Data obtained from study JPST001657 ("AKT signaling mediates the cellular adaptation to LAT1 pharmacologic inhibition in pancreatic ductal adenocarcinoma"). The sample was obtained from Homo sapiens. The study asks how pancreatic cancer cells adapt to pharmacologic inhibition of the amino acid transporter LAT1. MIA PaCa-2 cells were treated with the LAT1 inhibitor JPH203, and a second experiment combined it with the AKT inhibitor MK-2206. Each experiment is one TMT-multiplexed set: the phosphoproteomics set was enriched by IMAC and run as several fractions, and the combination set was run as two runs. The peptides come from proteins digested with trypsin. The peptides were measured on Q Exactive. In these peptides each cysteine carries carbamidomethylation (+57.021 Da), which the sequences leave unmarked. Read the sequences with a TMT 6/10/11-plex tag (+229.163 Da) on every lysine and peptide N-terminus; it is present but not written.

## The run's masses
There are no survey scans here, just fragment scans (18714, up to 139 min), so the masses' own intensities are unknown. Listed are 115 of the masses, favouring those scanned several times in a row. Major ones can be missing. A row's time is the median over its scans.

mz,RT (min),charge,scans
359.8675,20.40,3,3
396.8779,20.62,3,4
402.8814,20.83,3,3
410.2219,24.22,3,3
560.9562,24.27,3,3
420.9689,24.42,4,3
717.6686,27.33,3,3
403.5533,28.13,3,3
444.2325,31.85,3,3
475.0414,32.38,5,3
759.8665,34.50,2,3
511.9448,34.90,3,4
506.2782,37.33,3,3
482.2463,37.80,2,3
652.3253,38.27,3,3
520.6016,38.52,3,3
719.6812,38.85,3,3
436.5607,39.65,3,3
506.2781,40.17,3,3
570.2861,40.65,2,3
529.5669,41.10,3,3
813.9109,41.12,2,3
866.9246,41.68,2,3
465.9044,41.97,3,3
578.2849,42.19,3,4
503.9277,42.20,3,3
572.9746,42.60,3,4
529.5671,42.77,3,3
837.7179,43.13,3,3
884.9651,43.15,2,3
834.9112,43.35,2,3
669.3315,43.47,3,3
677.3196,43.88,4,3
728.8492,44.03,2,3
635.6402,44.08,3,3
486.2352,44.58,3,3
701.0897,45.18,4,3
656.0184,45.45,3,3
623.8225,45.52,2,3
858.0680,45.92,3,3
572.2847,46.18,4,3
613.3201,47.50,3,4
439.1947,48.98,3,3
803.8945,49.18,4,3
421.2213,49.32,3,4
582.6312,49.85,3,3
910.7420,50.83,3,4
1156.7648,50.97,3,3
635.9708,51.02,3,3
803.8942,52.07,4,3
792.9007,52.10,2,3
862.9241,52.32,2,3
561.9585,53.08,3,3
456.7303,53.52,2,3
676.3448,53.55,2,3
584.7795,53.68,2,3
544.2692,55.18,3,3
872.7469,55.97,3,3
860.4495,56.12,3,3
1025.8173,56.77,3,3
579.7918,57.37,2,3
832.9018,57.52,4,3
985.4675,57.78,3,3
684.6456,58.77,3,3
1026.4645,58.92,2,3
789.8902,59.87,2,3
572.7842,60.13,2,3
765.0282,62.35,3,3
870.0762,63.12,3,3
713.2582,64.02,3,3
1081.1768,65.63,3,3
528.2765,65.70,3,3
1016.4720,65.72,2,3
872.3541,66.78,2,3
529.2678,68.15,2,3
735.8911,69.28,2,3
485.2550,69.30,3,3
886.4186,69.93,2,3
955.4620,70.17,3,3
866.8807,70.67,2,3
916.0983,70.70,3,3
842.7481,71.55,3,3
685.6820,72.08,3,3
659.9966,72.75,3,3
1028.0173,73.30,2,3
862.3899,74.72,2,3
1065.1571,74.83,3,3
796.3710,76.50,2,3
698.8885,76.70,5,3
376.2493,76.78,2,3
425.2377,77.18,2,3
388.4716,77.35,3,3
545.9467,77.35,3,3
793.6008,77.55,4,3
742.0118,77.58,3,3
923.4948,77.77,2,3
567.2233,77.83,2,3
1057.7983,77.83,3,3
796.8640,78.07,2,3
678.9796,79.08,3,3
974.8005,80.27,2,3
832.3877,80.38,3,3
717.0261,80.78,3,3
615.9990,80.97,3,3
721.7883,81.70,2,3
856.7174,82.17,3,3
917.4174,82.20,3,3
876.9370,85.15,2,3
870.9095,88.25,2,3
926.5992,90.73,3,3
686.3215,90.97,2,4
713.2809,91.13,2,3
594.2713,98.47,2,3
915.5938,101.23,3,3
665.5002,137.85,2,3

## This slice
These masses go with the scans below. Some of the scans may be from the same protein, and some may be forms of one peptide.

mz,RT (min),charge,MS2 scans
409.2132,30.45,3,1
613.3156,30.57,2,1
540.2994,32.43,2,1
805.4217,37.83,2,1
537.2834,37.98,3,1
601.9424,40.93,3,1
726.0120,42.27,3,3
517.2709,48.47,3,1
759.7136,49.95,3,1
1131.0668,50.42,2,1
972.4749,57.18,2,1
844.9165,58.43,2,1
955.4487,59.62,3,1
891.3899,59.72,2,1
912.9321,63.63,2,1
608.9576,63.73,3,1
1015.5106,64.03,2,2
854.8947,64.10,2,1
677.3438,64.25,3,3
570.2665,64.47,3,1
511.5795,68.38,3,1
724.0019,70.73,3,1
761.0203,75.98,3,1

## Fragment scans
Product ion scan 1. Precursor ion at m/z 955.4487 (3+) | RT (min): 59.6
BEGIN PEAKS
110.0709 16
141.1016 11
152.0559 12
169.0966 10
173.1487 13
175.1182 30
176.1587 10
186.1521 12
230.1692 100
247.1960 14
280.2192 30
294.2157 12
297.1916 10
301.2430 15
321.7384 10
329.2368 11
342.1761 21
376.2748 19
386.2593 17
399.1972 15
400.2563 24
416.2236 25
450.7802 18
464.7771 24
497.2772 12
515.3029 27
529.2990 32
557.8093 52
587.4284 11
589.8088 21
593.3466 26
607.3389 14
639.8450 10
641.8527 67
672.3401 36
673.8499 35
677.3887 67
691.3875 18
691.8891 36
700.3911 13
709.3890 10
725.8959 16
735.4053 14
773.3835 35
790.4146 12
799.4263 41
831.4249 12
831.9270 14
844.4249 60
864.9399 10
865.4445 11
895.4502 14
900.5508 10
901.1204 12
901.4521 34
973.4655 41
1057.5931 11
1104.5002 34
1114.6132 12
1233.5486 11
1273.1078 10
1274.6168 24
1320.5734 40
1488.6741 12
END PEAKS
First choice: KM(+15.99)EEEGVS(+79.97)VSEMEATGAQGPSR via the M+1 peak, very high
Source protein: Centromere protein T (CENPT, Q96BT3)
Fragment matches: y1 (175.12), y4 (416.22), y7 (672.34), y8 (773.38), y9 (844.42), y10 (973.47), y11 (1104.50), y12 (1233.55), y13 (1320.57), b1 (587.43), b1^2 (294.22), b6^2 (589.81), y3-17 (342.18), y4-17 (399.20), y15-98 (1488.67), b5-64 (1057.59), b6-64 (1114.61), b8-98^2 (673.85), b11-98^2 (831.42), intact tag (230.17), b11-98^2 M+1 (831.93)

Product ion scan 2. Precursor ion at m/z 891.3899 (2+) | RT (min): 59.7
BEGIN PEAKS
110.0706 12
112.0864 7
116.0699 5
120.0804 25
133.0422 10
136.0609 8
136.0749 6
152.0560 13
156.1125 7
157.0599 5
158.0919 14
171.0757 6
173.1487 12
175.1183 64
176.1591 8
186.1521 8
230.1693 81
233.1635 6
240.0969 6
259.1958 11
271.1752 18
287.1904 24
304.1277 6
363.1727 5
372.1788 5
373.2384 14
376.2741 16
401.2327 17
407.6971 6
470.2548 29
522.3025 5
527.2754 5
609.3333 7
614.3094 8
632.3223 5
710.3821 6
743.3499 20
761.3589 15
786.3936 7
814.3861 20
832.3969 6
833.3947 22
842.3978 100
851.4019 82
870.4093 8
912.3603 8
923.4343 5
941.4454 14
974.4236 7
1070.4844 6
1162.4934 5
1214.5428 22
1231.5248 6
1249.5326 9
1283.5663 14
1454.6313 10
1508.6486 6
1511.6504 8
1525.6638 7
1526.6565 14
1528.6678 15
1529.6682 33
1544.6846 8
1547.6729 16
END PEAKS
First choice: GNS(+79.97)GSEACTSSFLR, very high
Source protein: Zinc finger protein 106 (ZNF106, Q9H2Y7)
Fragment matches: y1 (175.12), y4 (522.30), y5 (609.33), y6 (710.38), y7 (870.41), y8 (941.45), y9 (1070.48), y11 (1214.54), b1 (287.19), b2 (401.23), b7 (912.36), y1-17 (158.09), y2-17 (271.18), y8-18 (923.43), y12-98 (1283.57), b3-98 (470.25), b4-98 (527.28), b5-98 (614.31), b6-98 (743.35), b7-98 (814.39), b8-98 (974.42), b10-98 (1162.49), b11-98 (1249.53), a1 (259.20), a2 (373.24), precursor-98^2 (842.40), R-17 immonium (112.09), F immonium (120.08), C(cam) immonium (133.04), intact tag (230.17)

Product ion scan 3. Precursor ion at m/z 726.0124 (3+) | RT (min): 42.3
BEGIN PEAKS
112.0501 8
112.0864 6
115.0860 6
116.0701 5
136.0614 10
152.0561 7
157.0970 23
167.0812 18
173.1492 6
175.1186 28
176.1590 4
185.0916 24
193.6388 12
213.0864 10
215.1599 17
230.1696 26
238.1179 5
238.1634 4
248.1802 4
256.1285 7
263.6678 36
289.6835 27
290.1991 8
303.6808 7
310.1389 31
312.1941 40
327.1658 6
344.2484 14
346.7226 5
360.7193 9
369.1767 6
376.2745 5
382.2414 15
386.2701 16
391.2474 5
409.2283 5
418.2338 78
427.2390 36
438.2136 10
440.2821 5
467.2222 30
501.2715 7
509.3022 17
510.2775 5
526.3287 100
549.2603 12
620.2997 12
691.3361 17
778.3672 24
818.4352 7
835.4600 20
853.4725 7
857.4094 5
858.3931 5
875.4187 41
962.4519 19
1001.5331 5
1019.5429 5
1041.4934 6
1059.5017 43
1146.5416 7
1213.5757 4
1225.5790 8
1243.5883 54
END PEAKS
First choice: RAS(+79.97)PPDPSPSPSAASASER, very high
Source protein: Little elongation complex subunit 1 (ICE1, Q9Y2F5)
Fragment matches: y1 (175.12), y5 (549.26), y6 (620.30), y7 (691.34), y8 (778.37), y9 (875.42), y9^2 (438.21), y10 (962.45), y11 (1059.50), y12 (1146.54), y13 (1243.59), b1 (386.27), b1^2 (193.64), b6^2 (467.22), y9-18 (857.41), y9-17 (858.39), y11-18 (1041.49), y13-18 (1225.58), b2-17 (440.28), b3-98 (526.33), b3-98^2 (263.67), b4-98^2 (312.19), b5-98^2 (360.72), b6-98 (835.46), b6-98^2 (418.23), b8-98 (1019.54), b8-98^2 (510.28), internal-PS-28 (157.10), internal-PS-18 (167.08), internal-PS (185.09), internal-PD (213.09), internal-PSA-18 (238.12), internal-PSA (256.13), internal-PPD (310.14), internal-PSAA (327.17), internal-PSPS (369.18), R-17 immonium (112.09), intact tag (230.17)

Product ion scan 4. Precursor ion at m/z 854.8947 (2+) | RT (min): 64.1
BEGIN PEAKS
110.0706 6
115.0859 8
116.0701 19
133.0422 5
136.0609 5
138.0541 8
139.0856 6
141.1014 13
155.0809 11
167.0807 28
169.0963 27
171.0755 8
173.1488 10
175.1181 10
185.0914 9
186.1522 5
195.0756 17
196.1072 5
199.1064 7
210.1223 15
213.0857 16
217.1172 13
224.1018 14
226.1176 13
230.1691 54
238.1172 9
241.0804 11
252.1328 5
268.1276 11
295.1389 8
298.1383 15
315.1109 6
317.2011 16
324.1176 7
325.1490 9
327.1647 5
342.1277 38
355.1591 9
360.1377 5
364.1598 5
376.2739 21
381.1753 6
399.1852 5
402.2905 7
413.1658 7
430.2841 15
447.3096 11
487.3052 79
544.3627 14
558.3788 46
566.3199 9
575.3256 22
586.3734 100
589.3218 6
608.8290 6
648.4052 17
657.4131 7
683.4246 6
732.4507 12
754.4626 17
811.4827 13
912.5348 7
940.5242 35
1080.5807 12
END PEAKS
First choice: SLGVPAGEAS(+79.97)PGCTP, very high
Source protein: Copine-7 (CPNE7, Q9UBL6)
Fragment matches: y1 (116.07), y2 (217.12), b1 (317.20), b2 (430.28), b3 (487.31), b4 (586.37), b5 (683.42), b6 (754.46), b7 (811.48), b8 (940.52), y2-18 (199.11), b10-98 (1080.58), a2 (402.29), a4 (558.38), a8 (912.53), internal-PAG (226.12), internal-PGC (315.11), internal-PAGE (355.16), C(cam) immonium (133.04), intact tag (230.17)

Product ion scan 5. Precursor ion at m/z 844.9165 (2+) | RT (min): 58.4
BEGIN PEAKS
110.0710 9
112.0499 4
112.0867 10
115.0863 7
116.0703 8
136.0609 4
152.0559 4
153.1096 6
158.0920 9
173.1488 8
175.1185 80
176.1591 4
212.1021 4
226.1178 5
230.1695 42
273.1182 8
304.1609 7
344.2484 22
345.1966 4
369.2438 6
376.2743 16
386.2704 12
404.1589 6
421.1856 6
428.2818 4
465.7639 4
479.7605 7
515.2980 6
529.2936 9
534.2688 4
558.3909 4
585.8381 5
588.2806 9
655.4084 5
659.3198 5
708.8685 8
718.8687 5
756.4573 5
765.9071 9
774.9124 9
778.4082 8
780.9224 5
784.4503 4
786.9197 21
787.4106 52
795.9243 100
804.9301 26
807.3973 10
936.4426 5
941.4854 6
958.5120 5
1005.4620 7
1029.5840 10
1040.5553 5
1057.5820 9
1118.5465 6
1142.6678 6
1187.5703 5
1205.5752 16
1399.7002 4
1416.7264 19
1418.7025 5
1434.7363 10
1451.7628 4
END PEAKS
First choice: RSLS(+79.97)ESSVIMDR, high
Source protein: Zinc finger protein 106 (ZNF106, Q9H2Y7)
Fragment matches: y1 (175.12), y3 (421.19), y4 (534.27), y7 (807.40), y8 (936.44), b1 (386.27), y1-17 (158.09), y2-17 (273.12), y3-17 (404.16), y9-98 (1005.46), y10-98 (1118.55), y11-98 (1205.58), b4-98 (655.41), b5-98 (784.45), b7-98 (958.51), b7-98^2 (479.76), b8-98 (1057.58), b8-98^2 (529.29), b9-98^2 (585.84), b11-98 (1416.73), b11-98^2 (708.87), a3 (558.39), precursor-98^2 (795.92), R-17 immonium (112.09), intact tag (230.17)

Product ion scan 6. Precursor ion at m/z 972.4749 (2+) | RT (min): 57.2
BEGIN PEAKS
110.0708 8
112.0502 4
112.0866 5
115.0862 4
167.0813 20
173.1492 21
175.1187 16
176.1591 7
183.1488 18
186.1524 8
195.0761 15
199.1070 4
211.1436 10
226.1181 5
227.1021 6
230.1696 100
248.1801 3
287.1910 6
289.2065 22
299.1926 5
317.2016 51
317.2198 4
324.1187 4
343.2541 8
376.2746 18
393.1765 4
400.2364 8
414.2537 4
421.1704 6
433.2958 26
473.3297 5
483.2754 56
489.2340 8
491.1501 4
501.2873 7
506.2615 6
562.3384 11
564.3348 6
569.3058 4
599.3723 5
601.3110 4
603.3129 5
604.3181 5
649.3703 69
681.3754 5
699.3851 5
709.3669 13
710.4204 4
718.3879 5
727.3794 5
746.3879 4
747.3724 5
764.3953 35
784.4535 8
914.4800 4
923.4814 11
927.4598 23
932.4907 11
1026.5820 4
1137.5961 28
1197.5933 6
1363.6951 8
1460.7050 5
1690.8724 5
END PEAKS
First choice: SPSPEPIY(+79.97)N(+0.98)SEGK, high
Source protein: Isoform 5 of Splicing factor 1 (SF1, Q15637-5) (or a close relative)
Fragment matches: y1 (376.27), y2 (433.30), y3 (562.34), y4 (649.37), y5 (764.40), b1 (317.20), b2 (414.25), b3 (501.29), b5 (727.38), y5-18 (746.39), y5-17 (747.37), b3-18 (483.28), b5-18 (709.37), a1 (289.21), a5 (699.39), precursor-98^2 (923.48), internal-PI-28 (183.15), internal-PE-28 (199.11), internal-PI (211.14), internal-PE (227.10), intact tag (230.17)

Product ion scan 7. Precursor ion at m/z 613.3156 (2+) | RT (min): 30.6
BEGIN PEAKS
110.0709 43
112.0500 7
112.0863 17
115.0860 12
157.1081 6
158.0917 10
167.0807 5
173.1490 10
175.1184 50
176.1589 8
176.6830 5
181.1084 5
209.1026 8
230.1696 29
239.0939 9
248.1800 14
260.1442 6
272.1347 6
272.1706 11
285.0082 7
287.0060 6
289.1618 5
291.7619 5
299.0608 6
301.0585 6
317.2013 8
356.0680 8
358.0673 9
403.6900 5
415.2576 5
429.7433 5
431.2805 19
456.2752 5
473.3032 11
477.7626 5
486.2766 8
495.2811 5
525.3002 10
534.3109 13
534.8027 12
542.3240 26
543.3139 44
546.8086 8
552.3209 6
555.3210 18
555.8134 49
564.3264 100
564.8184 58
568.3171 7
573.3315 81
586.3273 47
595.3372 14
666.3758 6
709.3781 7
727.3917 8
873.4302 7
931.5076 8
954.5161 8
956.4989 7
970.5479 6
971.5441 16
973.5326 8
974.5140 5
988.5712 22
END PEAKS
First choice: SRS(+79.97)PSLNR, very high
Source protein: SH3 and multiple ankyrin repeat domains protein 2 (SHANK2, Q9UPX8)
Fragment matches: y1 (175.12), y2 (289.16), y5 (586.33), b1 (317.20), b2 (473.30), y1-18 (157.11), y1-17 (158.09), y2-17 (272.13), y5-18 (568.32), b2-17 (456.28), b3-98 (542.32), b5-18^2 (403.69), precursor-98^2 (564.33), R-17 immonium (112.09), intact tag (230.17)

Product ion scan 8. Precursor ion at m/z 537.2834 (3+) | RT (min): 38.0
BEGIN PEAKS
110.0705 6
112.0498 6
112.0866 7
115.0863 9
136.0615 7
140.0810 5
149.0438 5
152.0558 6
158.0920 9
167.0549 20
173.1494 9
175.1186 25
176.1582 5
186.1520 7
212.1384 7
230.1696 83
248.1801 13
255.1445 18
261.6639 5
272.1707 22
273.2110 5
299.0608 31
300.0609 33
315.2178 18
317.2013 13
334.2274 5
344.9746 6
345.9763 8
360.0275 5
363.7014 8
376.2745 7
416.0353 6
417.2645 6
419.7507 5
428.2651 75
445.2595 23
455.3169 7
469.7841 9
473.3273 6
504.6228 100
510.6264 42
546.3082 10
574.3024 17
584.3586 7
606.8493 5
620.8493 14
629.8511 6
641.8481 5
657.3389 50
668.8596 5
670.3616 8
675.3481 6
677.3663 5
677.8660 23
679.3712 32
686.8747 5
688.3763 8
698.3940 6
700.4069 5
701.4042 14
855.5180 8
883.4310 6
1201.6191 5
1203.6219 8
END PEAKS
First choice: SQET(+79.97)PEKPR, very high
Source protein: Male-specific lethal 1 homolog (MSL1, Q68DK7)
Fragment matches: y1 (175.12), y2 (272.17), y3^2 (315.22), y5 (855.52), y5^2 (428.27), b1 (317.20), b2 (445.26), b3 (574.30), y1-17 (158.09), y2-17 (255.14), y5-17^2 (419.75), y6-98^2 (469.78), b4-98 (657.34), b6-98 (883.43), b7-98^2 (620.85), a2 (417.26), a3 (546.31), precursor-98^3 (504.62), internal-KP (455.32), internal-PEK (584.36), R-17 immonium (112.09), intact tag (230.17)

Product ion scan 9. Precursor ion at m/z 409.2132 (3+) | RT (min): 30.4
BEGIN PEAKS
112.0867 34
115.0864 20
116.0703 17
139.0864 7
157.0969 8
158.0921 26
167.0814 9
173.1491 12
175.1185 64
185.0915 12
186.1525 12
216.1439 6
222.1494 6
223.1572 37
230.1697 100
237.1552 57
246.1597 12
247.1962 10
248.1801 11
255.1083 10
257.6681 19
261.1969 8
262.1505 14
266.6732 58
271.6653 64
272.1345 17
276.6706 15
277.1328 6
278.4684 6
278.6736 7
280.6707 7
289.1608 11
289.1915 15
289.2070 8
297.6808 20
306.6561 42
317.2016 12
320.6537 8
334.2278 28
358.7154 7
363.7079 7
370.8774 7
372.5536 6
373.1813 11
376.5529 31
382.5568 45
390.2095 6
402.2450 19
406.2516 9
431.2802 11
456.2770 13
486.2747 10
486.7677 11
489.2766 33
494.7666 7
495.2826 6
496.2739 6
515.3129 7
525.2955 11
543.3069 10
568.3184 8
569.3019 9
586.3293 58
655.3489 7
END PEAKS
The same neutral mass as scan 7, at another charge and at about the same time. Shared peaks include that scan's b1, y1, y2 and y5.
First choice: SRS(+79.97)PSLNR, very high
Source protein: SH3 and multiple ankyrin repeat domains protein 2 (SHANK2, Q9UPX8)
Fragment matches: y1 (175.12), y2 (289.16), y3 (402.25), y4 (489.28), y5 (586.33), b1 (317.20), b2^2 (237.16), b3^2 (320.65), y1-17 (158.09), y2-17 (272.13), y5-18 (568.32), y5-17 (569.30), y6-98 (655.35), b2-17 (456.28), b3-98^2 (271.67), b5-98^2 (363.71), a1 (289.21), precursor-98^3 (376.55), R-17 immonium (112.09), intact tag (230.17)

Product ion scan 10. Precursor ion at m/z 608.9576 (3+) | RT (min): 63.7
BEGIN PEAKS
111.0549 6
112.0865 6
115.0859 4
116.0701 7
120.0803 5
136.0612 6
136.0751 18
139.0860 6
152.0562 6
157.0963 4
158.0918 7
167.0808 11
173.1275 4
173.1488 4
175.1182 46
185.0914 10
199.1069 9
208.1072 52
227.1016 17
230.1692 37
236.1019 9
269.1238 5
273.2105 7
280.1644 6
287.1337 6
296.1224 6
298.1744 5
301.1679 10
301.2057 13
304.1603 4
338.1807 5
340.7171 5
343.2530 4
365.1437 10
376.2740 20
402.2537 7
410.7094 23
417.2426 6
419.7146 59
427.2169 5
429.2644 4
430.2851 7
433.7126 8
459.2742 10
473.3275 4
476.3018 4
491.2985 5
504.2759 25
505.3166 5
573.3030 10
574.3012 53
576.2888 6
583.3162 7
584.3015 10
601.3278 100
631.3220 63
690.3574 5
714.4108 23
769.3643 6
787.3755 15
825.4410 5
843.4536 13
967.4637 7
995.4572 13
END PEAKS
First choice: ATGDGSS(+79.97)PELPSLER, high; or ATGDGS(+79.97)SPELPSLER, very low
Positional isomers that this scan does not fully resolve.
Source protein: Zinc finger protein 106 (ZNF106, Q9H2Y7)
Fragment matches for the leading candidate: y1 (175.12), y2 (304.16), y3 (417.24), y4 (504.28), y5 (601.33), y5^2 (301.17), y6 (714.41), y7 (843.45), b1 (301.21), b2 (402.25), b3 (459.27), b4 (574.30), b5 (631.32), y1-17 (158.09), y2-17 (287.13), y5-18 (583.32), y5-17 (584.30), y7-18 (825.44), b7-98 (787.38), a1 (273.21), internal-PS-28 (157.10), internal-PS-18 (167.08), internal-PS (185.09), internal-PE-28 (199.11), internal-PE (227.10), internal-LPS-18 (280.16), internal-LPS (298.17), internal-ELPS (427.22), R-17 immonium (112.09), intact tag (230.17)

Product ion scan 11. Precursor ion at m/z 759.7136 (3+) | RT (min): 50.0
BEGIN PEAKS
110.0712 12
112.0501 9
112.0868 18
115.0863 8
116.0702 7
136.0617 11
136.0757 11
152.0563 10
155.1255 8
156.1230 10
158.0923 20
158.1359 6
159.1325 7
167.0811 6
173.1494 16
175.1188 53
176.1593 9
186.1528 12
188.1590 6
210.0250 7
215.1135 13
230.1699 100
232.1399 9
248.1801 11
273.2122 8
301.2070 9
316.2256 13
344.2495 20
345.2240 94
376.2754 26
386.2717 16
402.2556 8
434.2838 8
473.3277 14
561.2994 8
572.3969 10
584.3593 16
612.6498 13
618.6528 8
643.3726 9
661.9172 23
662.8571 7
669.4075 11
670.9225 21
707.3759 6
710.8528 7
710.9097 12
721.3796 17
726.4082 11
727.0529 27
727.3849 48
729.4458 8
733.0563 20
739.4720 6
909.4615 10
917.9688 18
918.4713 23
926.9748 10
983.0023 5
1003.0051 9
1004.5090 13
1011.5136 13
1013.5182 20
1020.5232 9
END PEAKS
First choice: RQET(+79.97)ENKYETDLGR, very high
Source protein: SH3 and multiple ankyrin repeat domains protein 2 (SHANK2, Q9UPX8)
Fragment matches: y1 (175.12), y2 (232.14), y3 (345.22), y5 (561.30), y9^2 (662.86), y10^2 (727.38), b1 (386.27), b3 (643.37), y1-17 (158.09), y2-17 (215.11), b4-98 (726.41), b11-98^2 (917.97), precursor-98^3 (727.05), R-17 immonium (112.09), Y immonium (136.08), intact tag (230.17), b11-98^2 M+1 (918.47)

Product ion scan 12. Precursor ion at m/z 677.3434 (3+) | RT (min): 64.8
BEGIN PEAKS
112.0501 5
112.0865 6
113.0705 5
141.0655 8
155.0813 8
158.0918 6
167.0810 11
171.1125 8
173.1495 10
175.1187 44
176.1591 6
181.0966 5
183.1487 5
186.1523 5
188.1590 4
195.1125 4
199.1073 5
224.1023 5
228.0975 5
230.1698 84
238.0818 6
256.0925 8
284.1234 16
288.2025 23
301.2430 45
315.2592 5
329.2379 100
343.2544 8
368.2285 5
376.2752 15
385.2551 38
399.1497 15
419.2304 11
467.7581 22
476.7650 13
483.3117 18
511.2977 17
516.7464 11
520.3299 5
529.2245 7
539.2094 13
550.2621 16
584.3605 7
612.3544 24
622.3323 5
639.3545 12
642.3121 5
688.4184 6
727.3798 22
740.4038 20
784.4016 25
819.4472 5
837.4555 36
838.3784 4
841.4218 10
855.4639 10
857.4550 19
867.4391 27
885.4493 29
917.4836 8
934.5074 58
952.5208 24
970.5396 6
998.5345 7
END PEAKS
First choice: VPGEDGTLPPTQGS(+79.97)PLR, very high
Source protein: Little elongation complex subunit 1 (ICE1, Q9Y2F5)
Fragment matches: y1 (175.12), y2 (288.20), y3 (385.26), y7 (838.38), y9^2 (516.75), b1 (329.24), b3 (483.31), b4 (612.35), b5 (727.38), b6 (784.40), b7 (885.45), b8 (998.53), y1-17 (158.09), y3-17 (368.23), y5-98 (511.30), y6-98 (639.35), y7-98 (740.40), y8-98 (837.46), y8-98^2 (419.23), y9-98 (934.51), y9-98^2 (467.76), b7-18 (867.44), a1 (301.24), a4 (584.36), a7 (857.46), a8 (970.54), internal-PG (155.08), internal-PT-28 (171.11), internal-PT-18 (181.10), internal-PP (195.11), internal-PT (199.11), internal-PGE (284.12), internal-PGED (399.15), R-17 immonium (112.09), intact tag (230.17)

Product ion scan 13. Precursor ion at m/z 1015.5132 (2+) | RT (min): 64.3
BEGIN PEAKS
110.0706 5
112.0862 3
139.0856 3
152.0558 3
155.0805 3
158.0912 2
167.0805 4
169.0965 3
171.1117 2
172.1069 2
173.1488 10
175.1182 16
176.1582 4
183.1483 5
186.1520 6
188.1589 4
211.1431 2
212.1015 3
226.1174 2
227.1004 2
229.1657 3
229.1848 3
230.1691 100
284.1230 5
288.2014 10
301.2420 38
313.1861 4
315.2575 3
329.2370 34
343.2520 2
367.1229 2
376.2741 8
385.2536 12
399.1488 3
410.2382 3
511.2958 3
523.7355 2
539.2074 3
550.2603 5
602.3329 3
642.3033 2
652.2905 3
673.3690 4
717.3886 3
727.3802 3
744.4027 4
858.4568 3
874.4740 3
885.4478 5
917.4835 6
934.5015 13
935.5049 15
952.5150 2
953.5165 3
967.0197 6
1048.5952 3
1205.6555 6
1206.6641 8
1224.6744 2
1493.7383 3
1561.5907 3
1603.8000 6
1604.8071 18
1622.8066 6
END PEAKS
The same neutral mass as scan 12, at another charge and at about the same time. Recurring here: scan 12's b1, b5, b7, y1, y2 and y3.
First choice: VPGEDGTLPPTQGS(+79.97)PLR, high
Source protein: Little elongation complex subunit 1 (ICE1, Q9Y2F5)
Fragment matches: y1 (175.12), y2 (288.20), y3 (385.25), b1 (329.24), b5 (727.38), b7 (885.45), y1-17 (158.09), y5-98 (511.30), y9-98 (934.50), y12-98 (1205.66), y16-98 (1603.80), a1 (301.24), internal-PGE (284.12), internal-PGED (399.15), R-17 immonium (112.09), intact tag (230.17), y9-98 M+1 (935.50), y12-98 M+1 (1206.66)

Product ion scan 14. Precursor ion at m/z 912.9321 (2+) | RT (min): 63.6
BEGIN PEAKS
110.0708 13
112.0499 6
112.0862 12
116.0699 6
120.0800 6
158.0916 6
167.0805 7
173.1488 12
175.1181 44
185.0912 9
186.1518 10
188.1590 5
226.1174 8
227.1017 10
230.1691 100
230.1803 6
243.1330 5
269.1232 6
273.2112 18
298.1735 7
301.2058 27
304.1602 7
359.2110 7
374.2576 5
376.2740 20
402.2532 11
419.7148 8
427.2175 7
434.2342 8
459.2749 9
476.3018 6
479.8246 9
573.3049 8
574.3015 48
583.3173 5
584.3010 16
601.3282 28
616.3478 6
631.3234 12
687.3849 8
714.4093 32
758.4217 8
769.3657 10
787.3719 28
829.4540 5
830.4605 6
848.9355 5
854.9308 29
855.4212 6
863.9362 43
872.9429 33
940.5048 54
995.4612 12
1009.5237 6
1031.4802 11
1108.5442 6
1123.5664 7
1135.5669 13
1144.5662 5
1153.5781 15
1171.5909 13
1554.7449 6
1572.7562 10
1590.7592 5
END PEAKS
Same neutral mass as scan 10, in a different charge state and at about the same time. The peaks in common include scan 10's b2, b3, b4, b5, y1, y2, y5 and y6.
First choice: ATGDGSS(+79.97)PELPSLER, high
Source protein: Zinc finger protein 106 (ZNF106, Q9H2Y7)
Fragment matches: y1 (175.12), y2 (304.16), y5 (601.33), y6 (714.41), y8 (940.50), b1 (301.21), b2 (402.25), b3 (459.27), b4 (574.30), b5 (631.32), y1-17 (158.09), y5-18 (583.32), y5-17 (584.30), y9-98 (1009.52), y11-98 (1153.58), b7-98 (787.37), a1 (273.21), a2 (374.26), precursor-98^2 (863.94), internal-PS-18 (167.08), internal-PS (185.09), internal-PE (227.10), internal-EL (243.13), internal-LPS (298.17), internal-ELPS (427.22), R-17 immonium (112.09), intact tag (230.17)

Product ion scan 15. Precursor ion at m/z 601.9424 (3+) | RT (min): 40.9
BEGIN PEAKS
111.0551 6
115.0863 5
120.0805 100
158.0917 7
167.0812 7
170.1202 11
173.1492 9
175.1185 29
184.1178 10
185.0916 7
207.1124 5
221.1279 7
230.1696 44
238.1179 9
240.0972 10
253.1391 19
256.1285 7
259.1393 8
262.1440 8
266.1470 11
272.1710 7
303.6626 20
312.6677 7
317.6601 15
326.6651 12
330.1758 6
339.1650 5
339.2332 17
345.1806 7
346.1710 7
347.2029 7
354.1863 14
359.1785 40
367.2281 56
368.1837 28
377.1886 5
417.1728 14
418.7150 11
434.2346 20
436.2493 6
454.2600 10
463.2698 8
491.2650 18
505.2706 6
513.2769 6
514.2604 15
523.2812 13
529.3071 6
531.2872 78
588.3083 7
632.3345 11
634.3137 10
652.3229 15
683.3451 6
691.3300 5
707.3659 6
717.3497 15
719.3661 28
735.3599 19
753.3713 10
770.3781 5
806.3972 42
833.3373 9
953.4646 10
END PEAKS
First choice: HSS(+79.97)ETFSSTPSATR, high
Source protein: Insulin receptor substrate 1 (IRS1, P35568)
Fragment matches: y1 (175.12), y3 (347.20), y4 (434.23), y5 (531.29), y5^2 (266.15), y6 (632.33), y7 (719.37), y8 (806.40), y9 (953.46), b1 (367.23), b1^2 (184.12), b2 (454.26), y1-17 (158.09), y2-17 (259.14), y3-17 (330.18), y5-18 (513.28), y5-17 (514.26), b2-18 (436.25), b3-98 (523.28), b3-98^2 (262.14), b4-98 (652.32), b4-98^2 (326.67), b5-98 (753.37), b5-18 (833.34), b5-98^2 (377.19), b5-18^2 (417.17), a1 (339.23), internal-PS-18 (167.08), internal-PS (185.09), internal-PSA-18 (238.12), internal-PSA (256.13), F immonium (120.08), intact tag (230.17)

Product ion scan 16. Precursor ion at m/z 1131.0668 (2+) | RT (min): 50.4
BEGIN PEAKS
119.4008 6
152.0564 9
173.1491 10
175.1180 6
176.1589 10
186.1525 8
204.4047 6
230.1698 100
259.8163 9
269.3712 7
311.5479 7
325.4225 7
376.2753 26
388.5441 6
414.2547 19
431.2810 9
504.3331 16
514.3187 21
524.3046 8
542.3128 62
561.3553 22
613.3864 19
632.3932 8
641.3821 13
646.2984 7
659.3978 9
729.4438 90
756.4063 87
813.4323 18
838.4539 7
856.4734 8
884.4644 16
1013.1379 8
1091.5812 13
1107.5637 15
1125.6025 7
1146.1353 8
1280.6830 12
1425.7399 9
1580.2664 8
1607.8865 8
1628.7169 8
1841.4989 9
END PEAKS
First choice: no confident match

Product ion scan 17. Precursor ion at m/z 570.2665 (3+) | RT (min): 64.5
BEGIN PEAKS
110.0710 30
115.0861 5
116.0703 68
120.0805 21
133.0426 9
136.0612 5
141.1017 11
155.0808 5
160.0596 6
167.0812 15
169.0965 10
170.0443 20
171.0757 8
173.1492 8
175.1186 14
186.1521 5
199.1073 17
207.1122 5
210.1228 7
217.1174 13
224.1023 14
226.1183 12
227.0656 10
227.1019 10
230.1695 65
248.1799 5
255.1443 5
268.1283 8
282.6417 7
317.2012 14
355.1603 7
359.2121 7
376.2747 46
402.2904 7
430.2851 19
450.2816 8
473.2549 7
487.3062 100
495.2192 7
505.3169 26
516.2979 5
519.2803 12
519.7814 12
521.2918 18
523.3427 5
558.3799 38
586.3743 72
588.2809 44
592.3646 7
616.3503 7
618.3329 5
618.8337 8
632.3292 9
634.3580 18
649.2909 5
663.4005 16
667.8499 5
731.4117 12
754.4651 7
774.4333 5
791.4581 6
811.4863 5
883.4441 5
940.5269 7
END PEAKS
Same neutral mass as scan 4, at another charge and at about the same time. Recurring here: scan 4's b2, b3, b4, b6, b7, b8, y1 and y2.
First choice: SLGVPAGEAS(+79.97)PGCTP, high; or SLGVPAGEASPGCT(+79.97)P, very low
Positional isomers that this scan does not fully resolve.
Source protein: Copine-7 (CPNE7, Q9UBL6)
Fragment matches for the leading candidate: y1 (116.07), y2 (217.12), b1 (317.20), b2 (430.29), b3 (487.31), b4 (586.37), b6 (754.47), b7 (811.49), b8 (940.53), y2-18 (199.11), a2 (402.29), a4 (558.38), internal-PAG (226.12), internal-PAGE (355.16), C(cam) immonium (133.04), intact tag (230.17)

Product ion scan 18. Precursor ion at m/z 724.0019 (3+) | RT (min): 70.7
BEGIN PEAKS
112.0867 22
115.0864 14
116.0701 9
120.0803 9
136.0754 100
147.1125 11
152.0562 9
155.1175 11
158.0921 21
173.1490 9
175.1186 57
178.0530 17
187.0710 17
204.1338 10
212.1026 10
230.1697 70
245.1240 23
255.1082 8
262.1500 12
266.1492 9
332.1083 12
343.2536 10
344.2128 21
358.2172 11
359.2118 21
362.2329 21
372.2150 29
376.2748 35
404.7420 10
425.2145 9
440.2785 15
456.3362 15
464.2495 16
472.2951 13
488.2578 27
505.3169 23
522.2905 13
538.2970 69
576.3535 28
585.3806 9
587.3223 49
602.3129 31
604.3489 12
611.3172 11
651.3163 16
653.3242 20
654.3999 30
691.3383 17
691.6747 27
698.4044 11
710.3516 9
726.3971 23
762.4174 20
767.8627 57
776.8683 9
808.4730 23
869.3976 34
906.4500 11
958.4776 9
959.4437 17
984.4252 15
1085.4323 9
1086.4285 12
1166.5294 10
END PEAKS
First choice: ELDRYS(+79.97)LDSEDLYSR, very high
Source protein: SH3 and multiple ankyrin repeat domains protein 2 (SHANK2, Q9UPX8)
Fragment matches: y1 (175.12), y2 (262.15), y3 (425.21), y4 (538.30), y5 (653.32), y7 (869.40), y8 (984.43), b1 (359.21), b2 (472.30), b3 (587.32), b4^2 (372.22), y1-17 (158.09), y2-17 (245.12), y10-98 (1166.53), b4-17 (726.40), b6-98^2 (488.26), b8-98^2 (602.31), b10-98^2 (710.35), b11-98^2 (767.86), precursor-98^3 (691.34), internal-DSE (332.11), R-17 immonium (112.09), Y immonium (136.08), intact tag (230.17), precursor-98^3 M+1 (691.67)

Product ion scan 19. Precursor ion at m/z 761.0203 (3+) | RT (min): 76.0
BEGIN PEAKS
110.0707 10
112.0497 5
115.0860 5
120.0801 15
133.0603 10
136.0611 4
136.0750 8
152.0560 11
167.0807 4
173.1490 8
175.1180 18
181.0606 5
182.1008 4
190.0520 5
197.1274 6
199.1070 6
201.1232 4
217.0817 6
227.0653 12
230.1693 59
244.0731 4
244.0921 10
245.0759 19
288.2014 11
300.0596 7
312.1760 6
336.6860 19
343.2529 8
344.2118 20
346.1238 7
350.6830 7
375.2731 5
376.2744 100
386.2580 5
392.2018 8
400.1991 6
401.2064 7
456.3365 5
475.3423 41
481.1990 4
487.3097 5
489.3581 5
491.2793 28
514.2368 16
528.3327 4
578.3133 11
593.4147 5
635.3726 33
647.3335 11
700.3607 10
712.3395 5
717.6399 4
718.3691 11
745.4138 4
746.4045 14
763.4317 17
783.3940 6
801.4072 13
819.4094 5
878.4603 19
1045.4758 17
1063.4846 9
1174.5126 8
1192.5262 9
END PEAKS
First choice: NFSS(+79.97)ATEDEIDQCVK, moderate; or NFSSAT(+79.97)EDEIDQCVK, very low
Positional isomers that this scan does not fully resolve.
Source protein: AT-rich interactive domain-containing protein 4A (ARID4A, P29374)
Fragment matches for the leading candidate: y1 (376.27), y2 (475.34), y3 (635.37), y4 (763.43), y5 (878.46), b1 (344.21), b2 (491.28), b3 (578.31), y4-17 (746.40), b4-98 (647.33), b5-98 (718.37), b6-98 (819.41), b8-98 (1063.48), b9-98 (1192.53), internal-ED-28 (217.08), internal-ED-18 (227.07), internal-DQ (244.09), internal-ED (245.08), internal-TED (346.12), F immonium (120.08), intact tag (230.17)

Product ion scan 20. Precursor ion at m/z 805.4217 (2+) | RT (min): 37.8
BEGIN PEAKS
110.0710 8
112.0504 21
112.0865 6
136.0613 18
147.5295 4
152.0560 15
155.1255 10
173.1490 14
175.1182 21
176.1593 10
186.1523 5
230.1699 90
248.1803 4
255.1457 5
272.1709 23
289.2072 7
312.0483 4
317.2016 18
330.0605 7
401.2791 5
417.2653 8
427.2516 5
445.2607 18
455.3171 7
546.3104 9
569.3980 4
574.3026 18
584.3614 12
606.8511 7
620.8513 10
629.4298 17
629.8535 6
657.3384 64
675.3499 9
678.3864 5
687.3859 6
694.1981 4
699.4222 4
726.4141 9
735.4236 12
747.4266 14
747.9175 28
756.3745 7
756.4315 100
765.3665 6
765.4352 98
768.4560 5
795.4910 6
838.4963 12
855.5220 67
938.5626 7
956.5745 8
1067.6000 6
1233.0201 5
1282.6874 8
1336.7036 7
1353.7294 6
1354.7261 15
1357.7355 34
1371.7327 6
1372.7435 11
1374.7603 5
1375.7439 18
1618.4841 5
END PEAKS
Same neutral mass as scan 8, at another charge and at about the same time. Shared peaks include that scan's b1, b2, b3, y1, y2 and y5.
First choice: SQET(+79.97)PEKPR, very high
Source protein: Male-specific lethal 1 homolog (MSL1, Q68DK7)
Fragment matches: y1 (175.12), y2 (272.17), y3 (629.43), y5 (855.52), b1 (317.20), b2 (445.26), b3 (574.30), y2-17 (255.15), y5-17 (838.50), y6-98 (938.56), y7-98 (1067.60), b2-18 (427.25), b4-98 (657.34), b7-98^2 (620.85), a1 (289.21), a2 (417.27), a3 (546.31), precursor-98^2 (756.43), internal-KP (455.32), internal-PEK (584.36), R-17 immonium (112.09), intact tag (230.17)

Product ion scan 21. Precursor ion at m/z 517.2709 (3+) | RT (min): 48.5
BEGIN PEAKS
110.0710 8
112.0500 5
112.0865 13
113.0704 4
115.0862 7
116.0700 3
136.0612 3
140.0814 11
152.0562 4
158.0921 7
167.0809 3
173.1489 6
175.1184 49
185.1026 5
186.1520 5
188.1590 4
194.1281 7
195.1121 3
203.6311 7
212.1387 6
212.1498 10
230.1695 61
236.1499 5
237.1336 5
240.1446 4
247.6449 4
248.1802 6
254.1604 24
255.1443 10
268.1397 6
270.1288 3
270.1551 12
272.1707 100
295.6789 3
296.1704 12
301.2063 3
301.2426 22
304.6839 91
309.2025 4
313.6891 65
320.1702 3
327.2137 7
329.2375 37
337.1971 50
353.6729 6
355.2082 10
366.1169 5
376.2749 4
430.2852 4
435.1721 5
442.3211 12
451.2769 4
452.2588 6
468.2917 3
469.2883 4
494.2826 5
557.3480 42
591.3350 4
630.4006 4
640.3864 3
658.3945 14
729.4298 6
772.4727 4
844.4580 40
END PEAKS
First choice: VLDTADPRT(+79.97)PR, very high
Source protein: Centromere protein T (CENPT, Q96BT3)
Fragment matches: y1 (175.12), y2 (272.17), y5^2 (353.67), b1 (329.24), b2 (442.32), b3 (557.35), b4 (658.39), b5 (729.43), b6 (844.46), y1-17 (158.09), y2-18 (254.16), y2-17 (255.14), y3-98 (355.21), y3-18 (435.17), y5-98^2 (304.68), b4-18 (640.39), a1 (301.24), a4 (630.40), R-17 immonium (112.09), intact tag (230.17)

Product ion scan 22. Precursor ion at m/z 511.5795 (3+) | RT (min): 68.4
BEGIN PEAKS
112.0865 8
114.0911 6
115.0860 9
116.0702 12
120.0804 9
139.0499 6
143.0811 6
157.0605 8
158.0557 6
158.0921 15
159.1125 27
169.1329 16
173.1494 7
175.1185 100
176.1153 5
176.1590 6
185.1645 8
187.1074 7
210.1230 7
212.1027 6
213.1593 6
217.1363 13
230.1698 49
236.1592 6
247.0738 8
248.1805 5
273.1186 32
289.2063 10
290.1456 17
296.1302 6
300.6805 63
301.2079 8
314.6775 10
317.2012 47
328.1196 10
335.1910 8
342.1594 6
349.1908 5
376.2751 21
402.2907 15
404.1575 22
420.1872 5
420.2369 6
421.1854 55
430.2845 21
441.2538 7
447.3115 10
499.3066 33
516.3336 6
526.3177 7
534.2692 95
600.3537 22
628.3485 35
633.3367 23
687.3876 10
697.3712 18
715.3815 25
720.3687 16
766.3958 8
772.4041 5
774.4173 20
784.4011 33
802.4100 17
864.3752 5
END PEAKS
Compared with scan 5, the neutral mass is about 156.10 Da lighter. Shared peaks include scan 5's y1, y3 and y4.
First choice: SLS(+79.97)ESSVIMDR, high
Source protein: Zinc finger protein 106 (ZNF106, Q9H2Y7)
Fragment matches: y1 (175.12), y2 (290.15), y3 (421.19), y4 (534.27), y5 (633.34), y6 (720.37), b1 (317.20), b2 (430.28), y1-17 (158.09), y2-17 (273.12), y3-17 (404.16), b3-98 (499.31), b4-98 (628.35), b5-98 (715.38), b6-98 (802.41), a1 (289.21), a2 (402.29), internal-SV-28 (159.11), internal-VI-28 (185.16), internal-SV (187.11), internal-VI (213.16), internal-MD (247.07), R-17 immonium (112.09), intact tag (230.17)

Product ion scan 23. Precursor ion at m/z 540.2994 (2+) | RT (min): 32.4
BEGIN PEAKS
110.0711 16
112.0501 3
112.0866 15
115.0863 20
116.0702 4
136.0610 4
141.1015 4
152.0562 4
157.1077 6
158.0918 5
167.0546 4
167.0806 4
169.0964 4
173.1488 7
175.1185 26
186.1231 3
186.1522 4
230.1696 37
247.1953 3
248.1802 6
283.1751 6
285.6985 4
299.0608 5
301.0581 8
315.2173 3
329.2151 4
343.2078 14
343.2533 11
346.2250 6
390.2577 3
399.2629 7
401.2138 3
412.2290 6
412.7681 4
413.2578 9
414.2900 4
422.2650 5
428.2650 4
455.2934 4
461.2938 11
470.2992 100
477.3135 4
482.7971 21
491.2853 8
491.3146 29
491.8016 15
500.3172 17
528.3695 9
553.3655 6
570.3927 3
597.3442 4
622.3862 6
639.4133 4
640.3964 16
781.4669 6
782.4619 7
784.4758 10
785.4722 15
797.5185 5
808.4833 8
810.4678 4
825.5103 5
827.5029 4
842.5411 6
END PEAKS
First choice: LARS(+79.97)PAR, high
Source protein: AT-rich interactive domain-containing protein 4A (ARID4A, P29374) (or a close relative)
Fragment matches: y1 (175.12), y3 (343.21), b1 (343.25), b2 (414.29), b3 (570.39), y1-18 (157.11), y1-17 (158.09), y4-98 (412.23), b3-17 (553.37), b4-98 (639.41), precursor-98^2 (491.31), R-17 immonium (112.09), intact tag (230.17)

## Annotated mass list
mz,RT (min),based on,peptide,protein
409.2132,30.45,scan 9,SRS(+79.97)PSLNR,SHANK2
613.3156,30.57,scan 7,SRS(+79.97)PSLNR,SHANK2
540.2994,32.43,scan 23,LARS(+79.97)PAR,ARID4A (or a close relative)
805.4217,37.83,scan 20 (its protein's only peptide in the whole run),SQET(+79.97)PEKPR,MSL1 (rests on one peptide)
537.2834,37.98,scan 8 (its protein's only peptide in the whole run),SQET(+79.97)PEKPR,MSL1 (rests on one peptide)
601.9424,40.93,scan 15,HSS(+79.97)ETFSSTPSATR,IRS1
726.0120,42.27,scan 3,RAS(+79.97)PPDPSPSPSAASASER,ICE1
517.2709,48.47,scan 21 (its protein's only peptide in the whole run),VLDTADPRT(+79.97)PR,CENPT (rests on one peptide)
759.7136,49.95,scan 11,RQET(+79.97)ENKYETDLGR,SHANK2
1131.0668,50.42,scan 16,unknown,-
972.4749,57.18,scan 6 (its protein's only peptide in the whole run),SPSPEPIY(+79.97)N(+0.98)SEGK,SF1 (or a close relative) (rests on one peptide)
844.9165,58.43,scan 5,RSLS(+79.97)ESSVIMDR,ZNF106
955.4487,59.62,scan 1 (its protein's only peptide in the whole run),KM(+15.99)EEEGVS(+79.97)VSEMEATGAQGPSR via the M+1 peak,CENPT (rests on one peptide)
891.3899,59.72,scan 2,GNS(+79.97)GSEACTSSFLR,ZNF106
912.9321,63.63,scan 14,ATGDGSS(+79.97)PELPSLER,ZNF106
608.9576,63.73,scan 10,ATGDGSS(+79.97)PELPSLER (site uncertain),ZNF106
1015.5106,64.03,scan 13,VPGEDGTLPPTQGS(+79.97)PLR,ICE1
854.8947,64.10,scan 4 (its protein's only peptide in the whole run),SLGVPAGEAS(+79.97)PGCTP,CPNE7 (rests on one peptide)
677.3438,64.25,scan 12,VPGEDGTLPPTQGS(+79.97)PLR,ICE1
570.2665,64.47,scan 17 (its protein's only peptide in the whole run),SLGVPAGEAS(+79.97)PGCTP (site uncertain),CPNE7 (rests on one peptide)
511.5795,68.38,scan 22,SLS(+79.97)ESSVIMDR,ZNF106
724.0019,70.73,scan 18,ELDRYS(+79.97)LDSEDLYSR,SHANK2
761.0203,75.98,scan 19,NFSS(+79.97)ATEDEIDQCVK (site uncertain),ARID4A

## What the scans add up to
- Scans 1 and 21: 2 peptides of Centromere protein T (CENPT, Q96BT3). These scans cover residues 19-29 and 336-357 of its 561 residues.
- Scans 2, 5, 10, 14 and 22: 4 peptides of Zinc finger protein 106 (ZNF106, Q9H2Y7). These scans cover residues 858-869, 1020-1034 and 1300-1313 of its 1883 residues.
- Scans 3, 12 and 13: 2 peptides of Little elongation complex subunit 1 (ICE1, Q9Y2F5). These scans cover residues 242-258 and 1690-1708 of its 2266 residues.
- Scans 7, 9, 11 and 18: 3 peptides of SH3 and multiple ankyrin repeat domains protein 2 (SHANK2, Q9UPX8). These scans cover residues 473-480, 955-969 and 1275-1288 of its 1849 residues.
- Scans 19 and 23: 2 peptides of AT-rich interactive domain-containing protein 4A (ARID4A, P29374). These scans cover residues 837-851 and 1137-1143 of its 1257 residues. 1 of the peptides could also come from a close relative.